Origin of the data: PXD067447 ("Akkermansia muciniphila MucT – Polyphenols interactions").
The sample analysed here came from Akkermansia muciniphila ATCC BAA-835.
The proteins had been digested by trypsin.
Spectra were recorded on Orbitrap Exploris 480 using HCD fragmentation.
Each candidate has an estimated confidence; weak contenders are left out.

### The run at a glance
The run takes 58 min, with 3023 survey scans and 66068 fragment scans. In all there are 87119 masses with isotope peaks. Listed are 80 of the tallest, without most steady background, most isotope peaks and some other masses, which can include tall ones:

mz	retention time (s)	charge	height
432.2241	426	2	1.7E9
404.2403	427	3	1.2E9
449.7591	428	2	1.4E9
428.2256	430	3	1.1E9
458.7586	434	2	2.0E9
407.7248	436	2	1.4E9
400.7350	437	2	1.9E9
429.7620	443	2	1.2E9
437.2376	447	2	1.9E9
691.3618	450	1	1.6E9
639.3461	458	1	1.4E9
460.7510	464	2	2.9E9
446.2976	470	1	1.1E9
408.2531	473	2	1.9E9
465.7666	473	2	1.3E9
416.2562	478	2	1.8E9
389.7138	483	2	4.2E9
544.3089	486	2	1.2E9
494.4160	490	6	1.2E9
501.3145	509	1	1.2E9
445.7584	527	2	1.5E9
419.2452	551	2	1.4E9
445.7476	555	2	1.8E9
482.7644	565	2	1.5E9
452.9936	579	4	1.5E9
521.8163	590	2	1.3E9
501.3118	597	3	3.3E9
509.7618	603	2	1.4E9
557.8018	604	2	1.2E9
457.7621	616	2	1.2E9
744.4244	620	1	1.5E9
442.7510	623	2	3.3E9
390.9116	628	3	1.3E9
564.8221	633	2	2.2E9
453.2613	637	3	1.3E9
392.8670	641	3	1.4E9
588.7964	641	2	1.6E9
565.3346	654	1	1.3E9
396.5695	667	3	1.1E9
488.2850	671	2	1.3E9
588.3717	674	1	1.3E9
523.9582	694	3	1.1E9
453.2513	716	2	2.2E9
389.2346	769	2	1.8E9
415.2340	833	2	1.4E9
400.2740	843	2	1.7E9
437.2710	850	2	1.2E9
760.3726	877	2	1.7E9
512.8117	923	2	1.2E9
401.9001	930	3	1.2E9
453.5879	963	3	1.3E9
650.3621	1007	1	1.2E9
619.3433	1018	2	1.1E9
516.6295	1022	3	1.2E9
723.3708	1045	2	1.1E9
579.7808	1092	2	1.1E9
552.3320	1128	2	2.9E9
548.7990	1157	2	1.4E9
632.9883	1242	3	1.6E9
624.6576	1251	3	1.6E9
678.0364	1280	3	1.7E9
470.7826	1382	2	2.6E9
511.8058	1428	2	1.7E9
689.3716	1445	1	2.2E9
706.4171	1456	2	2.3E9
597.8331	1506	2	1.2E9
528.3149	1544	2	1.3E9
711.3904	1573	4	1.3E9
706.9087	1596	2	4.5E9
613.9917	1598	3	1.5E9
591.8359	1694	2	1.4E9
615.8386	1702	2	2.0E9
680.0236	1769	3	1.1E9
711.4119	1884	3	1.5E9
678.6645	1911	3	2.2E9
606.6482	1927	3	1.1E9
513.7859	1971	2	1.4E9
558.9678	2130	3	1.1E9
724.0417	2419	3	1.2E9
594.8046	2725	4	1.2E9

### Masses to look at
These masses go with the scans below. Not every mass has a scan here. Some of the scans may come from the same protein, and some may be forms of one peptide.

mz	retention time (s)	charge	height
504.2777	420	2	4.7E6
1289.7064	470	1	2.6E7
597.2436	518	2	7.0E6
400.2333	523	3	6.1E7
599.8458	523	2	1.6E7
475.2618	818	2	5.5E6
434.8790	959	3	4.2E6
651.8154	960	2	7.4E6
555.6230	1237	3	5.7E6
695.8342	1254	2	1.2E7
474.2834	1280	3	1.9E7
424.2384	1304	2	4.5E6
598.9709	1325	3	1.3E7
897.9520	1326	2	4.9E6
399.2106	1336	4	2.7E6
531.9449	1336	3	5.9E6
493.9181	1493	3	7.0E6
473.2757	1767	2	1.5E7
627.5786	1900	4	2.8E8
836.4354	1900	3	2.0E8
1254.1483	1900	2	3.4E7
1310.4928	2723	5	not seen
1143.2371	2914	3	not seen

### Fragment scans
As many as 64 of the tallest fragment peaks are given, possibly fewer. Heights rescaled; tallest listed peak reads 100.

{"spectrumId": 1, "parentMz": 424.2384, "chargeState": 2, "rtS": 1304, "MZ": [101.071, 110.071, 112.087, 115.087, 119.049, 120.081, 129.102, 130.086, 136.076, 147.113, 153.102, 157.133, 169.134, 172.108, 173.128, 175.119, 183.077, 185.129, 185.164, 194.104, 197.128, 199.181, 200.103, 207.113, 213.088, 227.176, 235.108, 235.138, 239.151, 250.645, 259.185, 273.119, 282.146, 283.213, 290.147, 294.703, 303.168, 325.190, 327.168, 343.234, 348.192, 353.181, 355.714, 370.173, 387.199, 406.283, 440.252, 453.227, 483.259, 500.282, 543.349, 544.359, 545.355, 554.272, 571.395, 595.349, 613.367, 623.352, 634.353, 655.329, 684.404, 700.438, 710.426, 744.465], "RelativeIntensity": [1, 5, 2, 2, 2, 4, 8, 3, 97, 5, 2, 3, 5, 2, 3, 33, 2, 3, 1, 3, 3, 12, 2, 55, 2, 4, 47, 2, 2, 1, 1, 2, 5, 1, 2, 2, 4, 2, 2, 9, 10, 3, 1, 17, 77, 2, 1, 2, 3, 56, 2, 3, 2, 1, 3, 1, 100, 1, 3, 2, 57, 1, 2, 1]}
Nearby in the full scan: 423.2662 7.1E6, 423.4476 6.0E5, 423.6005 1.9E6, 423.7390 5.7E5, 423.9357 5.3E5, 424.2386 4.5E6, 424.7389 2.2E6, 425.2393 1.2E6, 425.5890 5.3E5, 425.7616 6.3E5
Candidate: YAIIPDR
Probability: 99%
Labelled peaks:
112.09,immonium R-17
136.08,immonium Y
157.13,AI-28 internal
175.12,y1
185.13,AI internal
199.18,II-28 internal
207.11,a2
213.09,PD internal
227.18,II internal
235.11,b2
250.65,y4^2
273.12,y2-17
290.15,y2
348.19,b3
370.17,y3-17
387.20,y3
483.26,y4-17
500.28,y4
613.37,y5
684.40,y6

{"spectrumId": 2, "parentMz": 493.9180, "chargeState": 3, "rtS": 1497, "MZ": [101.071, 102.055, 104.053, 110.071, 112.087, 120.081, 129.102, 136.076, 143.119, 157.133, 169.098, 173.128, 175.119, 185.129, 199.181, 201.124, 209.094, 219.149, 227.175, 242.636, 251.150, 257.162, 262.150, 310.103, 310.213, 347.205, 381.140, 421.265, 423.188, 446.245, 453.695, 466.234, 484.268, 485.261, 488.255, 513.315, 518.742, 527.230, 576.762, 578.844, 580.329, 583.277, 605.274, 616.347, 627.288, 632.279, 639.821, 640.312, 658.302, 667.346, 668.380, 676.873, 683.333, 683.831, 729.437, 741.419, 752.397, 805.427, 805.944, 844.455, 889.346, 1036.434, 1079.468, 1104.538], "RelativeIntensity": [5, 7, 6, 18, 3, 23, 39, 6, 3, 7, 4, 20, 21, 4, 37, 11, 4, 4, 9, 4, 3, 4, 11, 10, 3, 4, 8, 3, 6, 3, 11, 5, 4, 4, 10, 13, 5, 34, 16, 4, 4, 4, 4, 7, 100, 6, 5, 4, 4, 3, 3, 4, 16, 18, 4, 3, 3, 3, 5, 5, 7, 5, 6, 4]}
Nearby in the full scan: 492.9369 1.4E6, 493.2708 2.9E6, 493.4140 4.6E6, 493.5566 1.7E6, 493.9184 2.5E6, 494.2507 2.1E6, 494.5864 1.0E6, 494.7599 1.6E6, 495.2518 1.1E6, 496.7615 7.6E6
Candidate: LITVFGC(pam)GGDRDR
Probability: 70%
Labelled peaks:
112.09,immonium R-17
120.08,immonium F
173.13,TV-28 internal
175.12,y1
199.18,a2
201.12,TV internal
227.18,b2
310.21,b3-18
446.25,y3
453.70,y8^2
527.23,y9^2
576.76,y10^2
627.29,y11^2
683.83,y12^2
805.43,b7
1036.43,y9-17

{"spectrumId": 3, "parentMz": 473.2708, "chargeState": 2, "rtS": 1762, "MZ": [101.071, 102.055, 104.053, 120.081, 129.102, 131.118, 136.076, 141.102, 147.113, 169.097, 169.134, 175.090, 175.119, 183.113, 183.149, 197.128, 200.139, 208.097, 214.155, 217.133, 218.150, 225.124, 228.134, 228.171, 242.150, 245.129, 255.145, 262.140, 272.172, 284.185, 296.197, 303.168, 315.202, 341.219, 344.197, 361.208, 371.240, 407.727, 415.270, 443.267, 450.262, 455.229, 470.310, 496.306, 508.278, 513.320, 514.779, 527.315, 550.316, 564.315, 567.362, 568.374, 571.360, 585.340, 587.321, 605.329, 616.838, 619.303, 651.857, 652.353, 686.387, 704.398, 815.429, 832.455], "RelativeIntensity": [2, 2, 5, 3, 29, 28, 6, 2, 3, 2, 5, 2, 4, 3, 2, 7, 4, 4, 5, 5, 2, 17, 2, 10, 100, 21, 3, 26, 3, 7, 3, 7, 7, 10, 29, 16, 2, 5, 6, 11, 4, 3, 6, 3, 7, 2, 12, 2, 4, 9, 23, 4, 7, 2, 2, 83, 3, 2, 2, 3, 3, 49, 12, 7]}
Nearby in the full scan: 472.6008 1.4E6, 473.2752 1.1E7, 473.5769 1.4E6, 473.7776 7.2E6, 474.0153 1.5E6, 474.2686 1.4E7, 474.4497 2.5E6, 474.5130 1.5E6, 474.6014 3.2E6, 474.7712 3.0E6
Candidate: LQVPFVKD
Probability: 90%
Labelled peaks:
101.07,immonium Q
120.08,immonium F
169.13,VP-28 internal
197.13,VP internal
200.14,QV-28 internal
214.16,a2
217.13,PF-28 internal
225.12,b2-17
228.13,QV internal
228.17,VK internal
242.15,b2
245.13,PF internal
262.14,y2
303.17,y5^2
341.22,b3
344.20,VPF internal
361.21,y3
407.73,y7-18^2
443.27,VPFV internal
508.28,y4
585.34,b5
587.32,y5-18
605.33,y5
686.39,y6-18
704.40,y6
815.43,y7-17
832.46,y7

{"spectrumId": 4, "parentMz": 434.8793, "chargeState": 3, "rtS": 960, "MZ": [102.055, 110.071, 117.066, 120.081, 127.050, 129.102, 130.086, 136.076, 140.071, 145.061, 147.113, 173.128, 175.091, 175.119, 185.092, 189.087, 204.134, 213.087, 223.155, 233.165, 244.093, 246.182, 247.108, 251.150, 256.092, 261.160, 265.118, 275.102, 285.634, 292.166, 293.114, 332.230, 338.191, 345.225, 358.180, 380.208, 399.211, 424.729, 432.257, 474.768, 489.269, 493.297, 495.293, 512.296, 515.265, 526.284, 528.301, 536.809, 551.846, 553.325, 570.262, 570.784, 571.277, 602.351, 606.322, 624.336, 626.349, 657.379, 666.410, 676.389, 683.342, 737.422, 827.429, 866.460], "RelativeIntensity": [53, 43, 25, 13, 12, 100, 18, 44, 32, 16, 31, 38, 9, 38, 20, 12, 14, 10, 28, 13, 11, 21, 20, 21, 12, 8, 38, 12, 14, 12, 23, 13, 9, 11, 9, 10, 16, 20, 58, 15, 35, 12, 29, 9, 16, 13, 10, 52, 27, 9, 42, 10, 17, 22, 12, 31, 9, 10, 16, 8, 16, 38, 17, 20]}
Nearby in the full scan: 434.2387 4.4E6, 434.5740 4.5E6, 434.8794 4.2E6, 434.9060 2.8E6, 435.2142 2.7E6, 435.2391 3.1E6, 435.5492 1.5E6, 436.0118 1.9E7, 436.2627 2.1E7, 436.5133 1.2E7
Candidate: GSEYELEYKGK
Probability: 99%
Labelled peaks:
102.06,immonium E
117.07,a2
127.05,b2-18
129.10,y1-18
130.09,y1-17
136.08,immonium Y
145.06,b2
147.11,y1
204.13,y2
256.09,b3-18
332.23,y3
424.73,y7-18^2
495.29,y4
515.27,y8^2
570.78,y9-18^2
571.28,y9-17^2
606.32,y5-18
624.34,y5
737.42,y6
866.46,y7

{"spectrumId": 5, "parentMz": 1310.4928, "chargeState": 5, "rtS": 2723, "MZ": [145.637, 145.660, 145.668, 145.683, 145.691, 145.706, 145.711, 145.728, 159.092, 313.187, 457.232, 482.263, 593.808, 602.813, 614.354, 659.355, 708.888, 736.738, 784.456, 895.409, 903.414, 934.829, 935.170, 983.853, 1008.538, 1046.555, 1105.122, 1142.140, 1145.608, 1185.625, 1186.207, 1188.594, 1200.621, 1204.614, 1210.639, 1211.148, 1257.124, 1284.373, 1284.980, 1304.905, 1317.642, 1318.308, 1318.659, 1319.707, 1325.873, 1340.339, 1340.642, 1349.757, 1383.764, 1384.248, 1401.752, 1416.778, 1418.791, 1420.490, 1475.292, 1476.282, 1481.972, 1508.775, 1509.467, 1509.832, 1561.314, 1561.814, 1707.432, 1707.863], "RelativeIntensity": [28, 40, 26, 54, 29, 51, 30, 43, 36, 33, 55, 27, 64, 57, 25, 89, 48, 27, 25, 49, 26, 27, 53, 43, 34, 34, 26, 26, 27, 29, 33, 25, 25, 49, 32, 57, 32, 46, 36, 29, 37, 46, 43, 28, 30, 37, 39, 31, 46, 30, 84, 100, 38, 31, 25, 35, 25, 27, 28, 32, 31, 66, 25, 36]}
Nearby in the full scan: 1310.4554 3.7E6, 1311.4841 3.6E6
Candidate: no peptide assigned

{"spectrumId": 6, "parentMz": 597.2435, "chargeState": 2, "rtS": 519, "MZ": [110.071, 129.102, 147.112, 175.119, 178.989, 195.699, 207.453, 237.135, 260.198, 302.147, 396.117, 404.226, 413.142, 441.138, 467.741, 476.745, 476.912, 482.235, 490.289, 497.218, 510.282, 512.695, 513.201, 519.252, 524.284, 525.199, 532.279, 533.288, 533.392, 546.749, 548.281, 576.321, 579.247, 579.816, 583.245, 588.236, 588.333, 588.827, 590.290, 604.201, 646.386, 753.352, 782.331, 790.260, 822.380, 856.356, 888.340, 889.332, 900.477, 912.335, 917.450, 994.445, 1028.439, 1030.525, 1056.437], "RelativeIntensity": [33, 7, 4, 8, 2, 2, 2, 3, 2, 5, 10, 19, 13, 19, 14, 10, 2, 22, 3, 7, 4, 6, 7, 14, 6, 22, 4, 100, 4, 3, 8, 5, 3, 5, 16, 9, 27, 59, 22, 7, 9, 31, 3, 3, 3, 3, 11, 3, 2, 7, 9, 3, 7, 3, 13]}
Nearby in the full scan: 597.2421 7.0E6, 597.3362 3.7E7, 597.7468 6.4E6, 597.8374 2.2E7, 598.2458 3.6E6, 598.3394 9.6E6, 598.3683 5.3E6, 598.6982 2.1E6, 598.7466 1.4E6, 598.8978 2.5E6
Candidate: no peptide assigned

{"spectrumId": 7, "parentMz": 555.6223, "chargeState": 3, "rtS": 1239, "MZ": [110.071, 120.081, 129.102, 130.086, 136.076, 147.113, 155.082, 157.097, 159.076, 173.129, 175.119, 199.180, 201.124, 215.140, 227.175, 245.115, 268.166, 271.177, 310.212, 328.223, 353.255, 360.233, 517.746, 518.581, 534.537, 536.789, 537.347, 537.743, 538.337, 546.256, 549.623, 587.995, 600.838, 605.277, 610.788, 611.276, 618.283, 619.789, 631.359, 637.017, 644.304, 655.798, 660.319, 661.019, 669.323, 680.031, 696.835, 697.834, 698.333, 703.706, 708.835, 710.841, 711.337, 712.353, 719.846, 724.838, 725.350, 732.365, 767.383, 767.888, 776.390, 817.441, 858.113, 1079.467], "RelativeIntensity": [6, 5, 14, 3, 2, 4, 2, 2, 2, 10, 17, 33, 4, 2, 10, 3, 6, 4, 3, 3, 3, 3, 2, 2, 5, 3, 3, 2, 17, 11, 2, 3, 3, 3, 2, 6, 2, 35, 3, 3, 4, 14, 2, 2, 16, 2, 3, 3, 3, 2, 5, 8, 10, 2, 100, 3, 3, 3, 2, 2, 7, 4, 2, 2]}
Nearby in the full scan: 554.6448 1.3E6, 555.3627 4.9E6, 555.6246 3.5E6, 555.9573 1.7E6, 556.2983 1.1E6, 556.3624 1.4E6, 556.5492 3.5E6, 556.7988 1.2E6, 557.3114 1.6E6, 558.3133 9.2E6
Candidate: LITVFGC(pam)GGDRDRGK
Probability: 70%
Labelled peaks:
120.08,immonium F
129.10,y1-18
130.09,y1-17
147.11,y1
173.13,TV-28 internal
199.18,a2
201.12,TV internal
215.14,IT internal
227.18,b2
310.21,b3-18
328.22,b3
360.23,y3
517.75,y9^2
537.74,y10-17^2
546.26,y10^2
549.62,precursor-18^3
610.79,y11-18^2
611.28,y11-17^2
619.79,y11^2
631.36,y5
660.32,y12-18^2
669.32,y12^2
710.84,y13-18^2
711.34,y13-17^2
719.85,y13^2
767.38,y14-18^2
767.89,y14-18^2+i
776.39,y14^2

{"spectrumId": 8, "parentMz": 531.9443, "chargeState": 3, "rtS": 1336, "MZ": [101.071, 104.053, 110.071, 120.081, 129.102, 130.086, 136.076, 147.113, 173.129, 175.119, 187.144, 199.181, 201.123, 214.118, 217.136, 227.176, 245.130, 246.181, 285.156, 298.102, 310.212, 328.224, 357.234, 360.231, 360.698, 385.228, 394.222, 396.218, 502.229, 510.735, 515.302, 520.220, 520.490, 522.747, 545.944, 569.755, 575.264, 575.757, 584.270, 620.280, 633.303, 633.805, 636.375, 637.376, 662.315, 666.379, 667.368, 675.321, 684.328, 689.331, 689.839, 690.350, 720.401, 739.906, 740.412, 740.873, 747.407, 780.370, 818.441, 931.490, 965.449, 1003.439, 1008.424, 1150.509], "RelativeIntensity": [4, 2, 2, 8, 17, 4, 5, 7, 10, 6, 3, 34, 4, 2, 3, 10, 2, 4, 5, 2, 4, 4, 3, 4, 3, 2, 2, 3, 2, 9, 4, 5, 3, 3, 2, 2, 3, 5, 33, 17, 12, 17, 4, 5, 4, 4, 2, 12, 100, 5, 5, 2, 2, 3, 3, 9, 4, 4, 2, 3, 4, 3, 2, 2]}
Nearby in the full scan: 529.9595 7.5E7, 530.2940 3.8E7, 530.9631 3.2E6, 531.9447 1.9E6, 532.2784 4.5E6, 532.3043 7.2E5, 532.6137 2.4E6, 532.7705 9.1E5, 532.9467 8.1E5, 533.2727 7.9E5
Candidate: LITVFGCGGDRDRGK
Probability: 99%
Labelled peaks:
120.08,immonium F
129.10,y1-18
130.09,y1-17
147.11,y1
173.13,TV-28 internal
199.18,a2
201.12,TV internal
227.18,b2
310.21,b3-18
328.22,b3
360.23,y3
502.23,y10-17^2
510.74,y10^2
575.26,y11-18^2
575.76,y11-17^2
584.27,y11^2
633.81,y12^2
675.32,y13-18^2
684.33,y13^2
740.87,y14^2
1003.44,y10-17
1150.51,y11-17

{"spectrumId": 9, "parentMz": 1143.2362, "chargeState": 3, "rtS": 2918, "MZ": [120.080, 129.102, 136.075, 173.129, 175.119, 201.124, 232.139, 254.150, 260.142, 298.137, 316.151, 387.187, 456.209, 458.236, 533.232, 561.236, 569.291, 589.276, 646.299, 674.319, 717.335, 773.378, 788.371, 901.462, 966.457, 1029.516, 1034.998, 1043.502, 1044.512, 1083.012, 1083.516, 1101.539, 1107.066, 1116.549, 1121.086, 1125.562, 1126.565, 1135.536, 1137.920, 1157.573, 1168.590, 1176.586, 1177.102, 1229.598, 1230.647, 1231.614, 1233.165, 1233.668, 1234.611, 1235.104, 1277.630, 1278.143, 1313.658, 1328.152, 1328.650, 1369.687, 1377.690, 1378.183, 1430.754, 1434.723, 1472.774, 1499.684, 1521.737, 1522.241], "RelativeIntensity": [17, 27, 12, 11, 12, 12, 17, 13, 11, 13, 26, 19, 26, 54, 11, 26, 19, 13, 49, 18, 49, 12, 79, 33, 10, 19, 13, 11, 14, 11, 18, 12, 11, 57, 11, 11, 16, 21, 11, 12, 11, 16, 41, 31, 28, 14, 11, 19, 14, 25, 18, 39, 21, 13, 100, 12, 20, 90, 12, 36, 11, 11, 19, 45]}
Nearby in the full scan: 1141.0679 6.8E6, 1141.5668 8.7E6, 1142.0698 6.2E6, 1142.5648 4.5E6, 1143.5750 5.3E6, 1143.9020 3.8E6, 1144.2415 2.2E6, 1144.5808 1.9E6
Candidate: LSDAC(pam)IVTSDNPRSEEPLSIISQIAAGMPEGR
Probability: 90%
Labelled peaks:
173.13,a2
175.12,y1
201.12,b2
232.14,y2
298.14,b3-18
316.15,b3
387.19,b4
458.24,y4
561.24,b5
589.28,y5
646.30,y6
674.32,b6
717.34,y7
773.38,b7
788.37,y8
901.46,y9
1029.52,y10
1043.50,b19^2
1116.55,y11
1277.63,y24^2
1328.15,y25^2
1377.69,y26^2

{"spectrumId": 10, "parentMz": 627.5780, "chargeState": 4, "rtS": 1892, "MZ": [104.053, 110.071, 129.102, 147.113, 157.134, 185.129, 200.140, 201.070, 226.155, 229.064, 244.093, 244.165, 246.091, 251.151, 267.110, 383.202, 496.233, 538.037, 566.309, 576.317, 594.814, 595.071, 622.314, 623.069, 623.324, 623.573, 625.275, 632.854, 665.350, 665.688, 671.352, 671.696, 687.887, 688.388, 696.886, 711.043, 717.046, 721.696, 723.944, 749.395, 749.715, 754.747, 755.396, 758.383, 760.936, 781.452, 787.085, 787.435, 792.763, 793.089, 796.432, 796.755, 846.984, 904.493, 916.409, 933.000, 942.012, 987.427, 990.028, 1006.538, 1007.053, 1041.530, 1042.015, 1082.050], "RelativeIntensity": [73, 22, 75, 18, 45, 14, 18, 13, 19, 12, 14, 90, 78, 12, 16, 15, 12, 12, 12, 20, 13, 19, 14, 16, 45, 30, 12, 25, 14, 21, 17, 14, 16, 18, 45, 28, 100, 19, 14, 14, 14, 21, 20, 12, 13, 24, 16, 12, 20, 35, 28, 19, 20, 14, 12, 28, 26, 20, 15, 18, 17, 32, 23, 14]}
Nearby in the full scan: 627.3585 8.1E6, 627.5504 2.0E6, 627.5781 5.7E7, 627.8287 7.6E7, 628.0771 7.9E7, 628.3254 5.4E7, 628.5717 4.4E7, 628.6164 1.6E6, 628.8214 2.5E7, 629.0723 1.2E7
Candidate: MNIHEYQAKQLFERFGVATPK
Probability: 99%
Labelled peaks:
104.05,immonium M
110.07,immonium H
129.10,y1-18
147.11,y1
200.14,AK internal
226.16,y2-18
229.06,b2-17
244.17,y2
246.09,b2
251.15,IH internal
267.11,HE internal
496.23,b4
538.04,y18^4
566.31,y19^4
576.32,y10^2
594.81,y20^4
623.07,precursor-18^4
623.32,precursor-17^4
623.57,precursor-17^4+i
625.28,b5
632.85,y11^2
671.35,y17^3
687.89,y12-18^2
688.39,y12-18^2+i
696.89,y12^2
717.05,y18^3
721.70,b18^3
754.75,y19^3
760.94,y13^2
787.44,y14-18^2
792.76,y20^3
916.41,b7
933.00,y16-18^2
942.01,y16^2
987.43,b8
1006.54,y17^2
1082.05,b18^2

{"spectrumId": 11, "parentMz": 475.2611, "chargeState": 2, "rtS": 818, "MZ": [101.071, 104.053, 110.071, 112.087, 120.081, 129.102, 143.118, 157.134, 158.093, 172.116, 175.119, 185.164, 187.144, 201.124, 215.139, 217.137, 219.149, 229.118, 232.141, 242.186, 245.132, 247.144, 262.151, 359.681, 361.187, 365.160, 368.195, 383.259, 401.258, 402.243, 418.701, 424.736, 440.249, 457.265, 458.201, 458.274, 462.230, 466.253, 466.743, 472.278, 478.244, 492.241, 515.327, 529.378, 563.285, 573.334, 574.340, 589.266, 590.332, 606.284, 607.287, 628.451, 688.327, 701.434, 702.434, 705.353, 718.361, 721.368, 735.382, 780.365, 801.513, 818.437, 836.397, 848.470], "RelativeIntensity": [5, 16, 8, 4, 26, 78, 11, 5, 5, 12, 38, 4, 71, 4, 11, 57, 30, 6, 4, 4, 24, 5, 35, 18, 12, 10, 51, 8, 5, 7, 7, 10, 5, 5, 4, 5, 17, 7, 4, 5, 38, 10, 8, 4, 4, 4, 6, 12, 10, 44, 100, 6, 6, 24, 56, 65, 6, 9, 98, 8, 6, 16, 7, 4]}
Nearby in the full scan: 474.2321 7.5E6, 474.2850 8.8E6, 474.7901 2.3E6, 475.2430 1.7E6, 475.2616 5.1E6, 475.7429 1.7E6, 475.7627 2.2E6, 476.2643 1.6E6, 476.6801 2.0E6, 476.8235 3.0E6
Candidate: TLKELCSR
Probability: 50%
Lower-ranked matches: TLKEICSR (50%)
The I/L forms fit the peaks equally well.
Labelled peaks under the best match:
112.09,immonium R-17
158.09,y1-17
175.12,y1
187.14,a2
215.14,b2
242.19,LK internal
262.15,y2
359.68,y6-17^2
365.16,y3
368.20,y6^2
424.74,y7^2
466.25,precursor-18^2
466.74,precursor-17^2
472.28,b4
478.24,y4
607.29,y5
718.36,y6-17
735.38,y6
848.47,y7
Probable co-eluting peptide: MLVNTTDR, charge 2, m/z 475.24; its peaks: b2 245.13, y4 492.24, y5 606.28, y6 705.35, y7 818.44

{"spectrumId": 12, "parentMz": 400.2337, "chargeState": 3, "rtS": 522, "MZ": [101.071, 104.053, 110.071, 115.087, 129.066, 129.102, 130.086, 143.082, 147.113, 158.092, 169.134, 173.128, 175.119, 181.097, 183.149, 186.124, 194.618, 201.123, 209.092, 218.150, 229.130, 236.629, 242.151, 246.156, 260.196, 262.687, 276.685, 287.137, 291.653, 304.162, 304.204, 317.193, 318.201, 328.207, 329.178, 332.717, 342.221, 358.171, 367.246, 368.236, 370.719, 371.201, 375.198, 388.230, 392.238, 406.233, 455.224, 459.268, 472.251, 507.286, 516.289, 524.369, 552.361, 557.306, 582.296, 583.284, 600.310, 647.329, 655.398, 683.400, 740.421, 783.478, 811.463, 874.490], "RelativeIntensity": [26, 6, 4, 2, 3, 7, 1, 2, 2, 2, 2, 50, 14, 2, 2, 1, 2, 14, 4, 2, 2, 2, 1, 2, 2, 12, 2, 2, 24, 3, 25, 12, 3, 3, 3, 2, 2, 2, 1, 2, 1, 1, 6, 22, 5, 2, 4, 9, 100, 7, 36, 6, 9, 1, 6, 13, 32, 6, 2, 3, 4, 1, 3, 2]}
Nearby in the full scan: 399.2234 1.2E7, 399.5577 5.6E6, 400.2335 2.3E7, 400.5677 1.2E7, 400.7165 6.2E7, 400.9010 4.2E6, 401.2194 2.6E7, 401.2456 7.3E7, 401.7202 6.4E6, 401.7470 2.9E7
Candidate: GKRPLMGAAAAR
Probability: 99%
Labelled peaks:
104.05,immonium M
158.09,y1-17
175.12,y1
186.12,b2
194.62,y4^2
229.13,y2-17
246.16,y2
276.69,b5^2
317.19,y3
342.22,b3
367.25,RPL internal
370.72,b7^2
371.20,y4-17
388.23,y4
406.23,b8^2
459.27,y5
507.29,y10^2
516.29,y6
524.37,a5
552.36,b5
647.33,y7
683.40,b6
740.42,b7
811.46,b8

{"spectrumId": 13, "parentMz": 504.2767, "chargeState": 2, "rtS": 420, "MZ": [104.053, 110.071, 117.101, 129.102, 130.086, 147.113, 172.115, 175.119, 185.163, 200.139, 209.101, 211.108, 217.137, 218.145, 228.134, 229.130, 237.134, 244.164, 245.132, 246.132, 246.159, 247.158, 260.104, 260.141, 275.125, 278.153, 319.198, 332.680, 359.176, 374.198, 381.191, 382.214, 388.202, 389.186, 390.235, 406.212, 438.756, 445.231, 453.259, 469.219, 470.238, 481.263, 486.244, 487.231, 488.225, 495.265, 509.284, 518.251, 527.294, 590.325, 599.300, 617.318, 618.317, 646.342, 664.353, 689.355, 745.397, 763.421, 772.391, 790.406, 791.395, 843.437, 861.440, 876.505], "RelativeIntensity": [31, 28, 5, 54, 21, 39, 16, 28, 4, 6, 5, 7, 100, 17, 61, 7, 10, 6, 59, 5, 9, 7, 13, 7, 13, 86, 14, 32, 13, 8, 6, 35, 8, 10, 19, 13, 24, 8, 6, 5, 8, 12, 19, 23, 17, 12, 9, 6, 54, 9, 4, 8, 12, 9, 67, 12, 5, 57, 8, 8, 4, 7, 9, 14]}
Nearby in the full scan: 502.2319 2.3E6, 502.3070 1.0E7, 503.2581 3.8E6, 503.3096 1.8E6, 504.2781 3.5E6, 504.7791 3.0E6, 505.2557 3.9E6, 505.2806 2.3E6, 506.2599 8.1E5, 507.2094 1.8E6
Candidate: MLVHHATAK
Probability: 99%
Labelled peaks:
104.05,immonium M
110.07,immonium H
129.10,y1-18
130.09,y1-17
147.11,y1
200.14,y2-18
209.10,HA internal
217.14,a2
237.13,VH internal
245.13,b2
275.13,HH internal
319.20,y3
332.68,y6^2
381.19,HATA internal
382.21,y7^2
390.24,y4
438.76,y8^2
445.23,VHHA internal
481.26,b4
509.28,y5-18
527.29,y5
590.33,a5
618.32,b5
646.34,y6-18
664.35,y6
689.36,b6
763.42,y7
772.39,b7-18
790.41,b7
843.44,b8-18
861.44,b8
876.51,y8

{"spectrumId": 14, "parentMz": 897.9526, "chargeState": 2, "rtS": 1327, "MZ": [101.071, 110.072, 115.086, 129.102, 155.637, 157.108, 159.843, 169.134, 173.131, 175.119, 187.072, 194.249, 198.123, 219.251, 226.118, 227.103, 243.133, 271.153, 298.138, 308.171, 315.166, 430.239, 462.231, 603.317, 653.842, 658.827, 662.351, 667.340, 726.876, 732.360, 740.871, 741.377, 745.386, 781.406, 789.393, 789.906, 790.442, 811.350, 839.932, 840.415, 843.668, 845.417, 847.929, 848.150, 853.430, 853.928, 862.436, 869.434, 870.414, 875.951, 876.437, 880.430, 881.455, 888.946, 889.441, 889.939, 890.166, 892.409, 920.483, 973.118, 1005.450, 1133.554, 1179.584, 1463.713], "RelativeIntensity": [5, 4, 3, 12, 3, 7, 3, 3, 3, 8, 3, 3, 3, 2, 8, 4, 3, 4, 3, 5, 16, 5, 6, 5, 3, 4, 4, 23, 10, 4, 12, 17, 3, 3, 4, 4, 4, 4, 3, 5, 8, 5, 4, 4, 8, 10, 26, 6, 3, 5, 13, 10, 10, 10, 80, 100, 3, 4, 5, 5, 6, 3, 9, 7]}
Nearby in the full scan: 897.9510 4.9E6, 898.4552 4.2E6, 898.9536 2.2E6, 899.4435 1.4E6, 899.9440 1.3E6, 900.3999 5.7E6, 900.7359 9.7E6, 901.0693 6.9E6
Candidate: RNMFIKEREEFPQA
Probability: 99%
Labelled peaks:
101.07,immonium Q
271.15,b2
298.14,y3-17
315.17,y3
462.23,y4
658.83,b10-17^2
662.35,b5
667.34,b10^2
732.36,b11-17^2
740.87,b11^2
741.38,b11^2+i
789.39,b12^2
790.44,b6
853.43,b13^2
853.93,b13^2+i
876.44,y7
888.95,precursor-18^2
889.44,precursor-17^2
889.94,precursor-17^2+i
1005.45,y8
1133.55,y9
1463.71,b11-17

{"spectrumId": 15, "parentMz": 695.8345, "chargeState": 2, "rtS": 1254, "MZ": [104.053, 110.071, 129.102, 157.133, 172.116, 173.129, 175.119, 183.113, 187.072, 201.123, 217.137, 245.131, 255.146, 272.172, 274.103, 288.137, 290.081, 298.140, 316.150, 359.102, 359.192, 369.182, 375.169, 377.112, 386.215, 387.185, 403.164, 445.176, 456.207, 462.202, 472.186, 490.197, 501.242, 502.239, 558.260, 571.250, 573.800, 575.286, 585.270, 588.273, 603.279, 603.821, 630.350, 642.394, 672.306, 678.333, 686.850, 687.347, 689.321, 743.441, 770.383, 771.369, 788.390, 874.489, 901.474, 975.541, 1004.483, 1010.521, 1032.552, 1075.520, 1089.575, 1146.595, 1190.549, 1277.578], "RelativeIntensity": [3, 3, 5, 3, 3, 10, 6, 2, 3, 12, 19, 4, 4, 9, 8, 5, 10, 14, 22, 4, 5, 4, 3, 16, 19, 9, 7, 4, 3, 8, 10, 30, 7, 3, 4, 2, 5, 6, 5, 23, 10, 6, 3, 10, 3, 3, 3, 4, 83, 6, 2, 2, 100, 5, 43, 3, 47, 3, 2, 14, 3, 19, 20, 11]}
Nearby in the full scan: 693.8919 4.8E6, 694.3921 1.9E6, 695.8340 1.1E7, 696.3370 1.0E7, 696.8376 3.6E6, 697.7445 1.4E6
Against scan 9, the neutral mass is about 2037.03 Da lighter. The peaks in common include that scan's b2, b3, b4 and y1.
Candidate: LSDACIVTSDNPR
Probability: 99%
Labelled peaks:
173.13,a2
175.12,y1
183.11,b2-18
187.07,DA internal
201.12,b2
255.15,y2-17
272.17,y2
274.10,SDA internal
288.14,ACI internal
290.08,DAC internal
298.14,b3-18
316.15,b3
359.19,a4
377.11,SDAC internal
386.22,y3
387.19,b4
403.16,DACI internal
462.20,a5
472.19,b5-18
490.20,b5
501.24,y4
571.25,y5-17
575.29,a6
585.27,b6-18
588.27,y5
603.28,b6
689.32,y6
770.38,y7-18
771.37,y7-17
788.39,y7
901.47,y8
1004.48,y9
1075.52,y10
1190.55,y11
1277.58,y12

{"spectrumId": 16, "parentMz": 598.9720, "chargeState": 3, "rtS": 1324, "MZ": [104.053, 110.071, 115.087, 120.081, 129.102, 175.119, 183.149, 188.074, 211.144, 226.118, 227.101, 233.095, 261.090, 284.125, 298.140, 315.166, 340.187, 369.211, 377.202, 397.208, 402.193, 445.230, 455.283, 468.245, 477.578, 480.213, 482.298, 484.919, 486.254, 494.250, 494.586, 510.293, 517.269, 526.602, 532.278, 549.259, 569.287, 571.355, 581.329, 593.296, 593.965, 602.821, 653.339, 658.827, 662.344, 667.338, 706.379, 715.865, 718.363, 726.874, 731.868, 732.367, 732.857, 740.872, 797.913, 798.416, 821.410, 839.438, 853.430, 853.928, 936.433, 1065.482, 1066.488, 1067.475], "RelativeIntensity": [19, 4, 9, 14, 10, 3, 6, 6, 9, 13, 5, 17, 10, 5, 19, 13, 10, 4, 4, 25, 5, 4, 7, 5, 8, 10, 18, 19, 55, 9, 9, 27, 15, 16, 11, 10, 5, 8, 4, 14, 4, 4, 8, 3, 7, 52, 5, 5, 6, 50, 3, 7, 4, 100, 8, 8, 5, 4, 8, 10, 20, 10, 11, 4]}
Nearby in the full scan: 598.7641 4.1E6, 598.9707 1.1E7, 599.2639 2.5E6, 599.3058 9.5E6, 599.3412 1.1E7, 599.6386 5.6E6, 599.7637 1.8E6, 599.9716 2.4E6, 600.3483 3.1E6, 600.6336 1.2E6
Same neutral mass as scan 14, at another charge and at about the same time. Shared peaks include that scan's b5, b10^2, b11^2, b13^2 and y3.
Candidate: RNMFIKEREEFPQA
Probability: 99%
Labelled peaks:
104.05,immonium M
120.08,immonium F
298.14,y3-17
315.17,y3
402.19,b3
549.26,b4
593.30,precursor-17^3
602.82,b9^2
658.83,b10-17^2
662.34,b5
667.34,b10^2
731.87,b11-18^2
740.87,b11^2
853.43,b13^2
853.93,b13^2+i
Probable co-eluting peptide: MEDDIICTEK, charge 2, m/z 598.76; its peaks: b2 261.09, y3 377.20, y4 480.21, y6 706.38, y7 821.41, y8 936.43, y9 1065.48

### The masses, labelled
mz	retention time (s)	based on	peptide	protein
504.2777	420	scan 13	MLVHHATAK	murE
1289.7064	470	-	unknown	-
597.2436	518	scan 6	unknown	-
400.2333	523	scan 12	GKRPLMGAAAAR	murE
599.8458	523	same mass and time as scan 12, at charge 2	GKRPLMGAAAAR	murE
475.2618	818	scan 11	TLKELCSR (I or L uncertain)	murE
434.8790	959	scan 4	GSEYELEYKGK	murE
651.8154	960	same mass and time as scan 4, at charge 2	GSEYELEYKGK	murE
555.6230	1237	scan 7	LITVFGC(pam)GGDRDRGK (uncertain)	murE, if the peptide is right
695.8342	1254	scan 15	LSDACIVTSDNPR	murE
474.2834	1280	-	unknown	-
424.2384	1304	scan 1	YAIIPDR	murE
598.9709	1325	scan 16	RNMFIKEREEFPQA	murE
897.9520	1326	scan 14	RNMFIKEREEFPQA	murE
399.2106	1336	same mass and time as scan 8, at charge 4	LITVFGCGGDRDRGK	murE
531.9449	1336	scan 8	LITVFGCGGDRDRGK	murE
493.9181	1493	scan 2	LITVFGC(pam)GGDRDR (uncertain)	murE, if the peptide is right
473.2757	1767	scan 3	LQVPFVKD	Cytochrome bd ubiquinol oxidase subunit I (B2UM69)
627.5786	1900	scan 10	MNIHEYQAKQLFERFGVATPK	sucC
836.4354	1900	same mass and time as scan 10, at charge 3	MNIHEYQAKQLFERFGVATPK	sucC
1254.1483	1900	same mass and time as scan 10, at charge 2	MNIHEYQAKQLFERFGVATPK	sucC
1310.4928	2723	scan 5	unknown	-
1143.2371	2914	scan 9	LSDAC(pam)IVTSDNPRSEEPLSIISQIAAGMPEGR	murE

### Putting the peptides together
- Scans 1, 4, 8, 9, 11, 12, 13, 14, 15 and 16: 9 peptides of UDP-N-acetylmuramoyl-L-alanyl-D-glutamate--2,6-diaminopimelate ligase (murE, B2UPL3). These scans cover residues 276-295, 371-378, 380-443 and 488-501 of its 501 residues. Scans 2 and 7 may belong here too.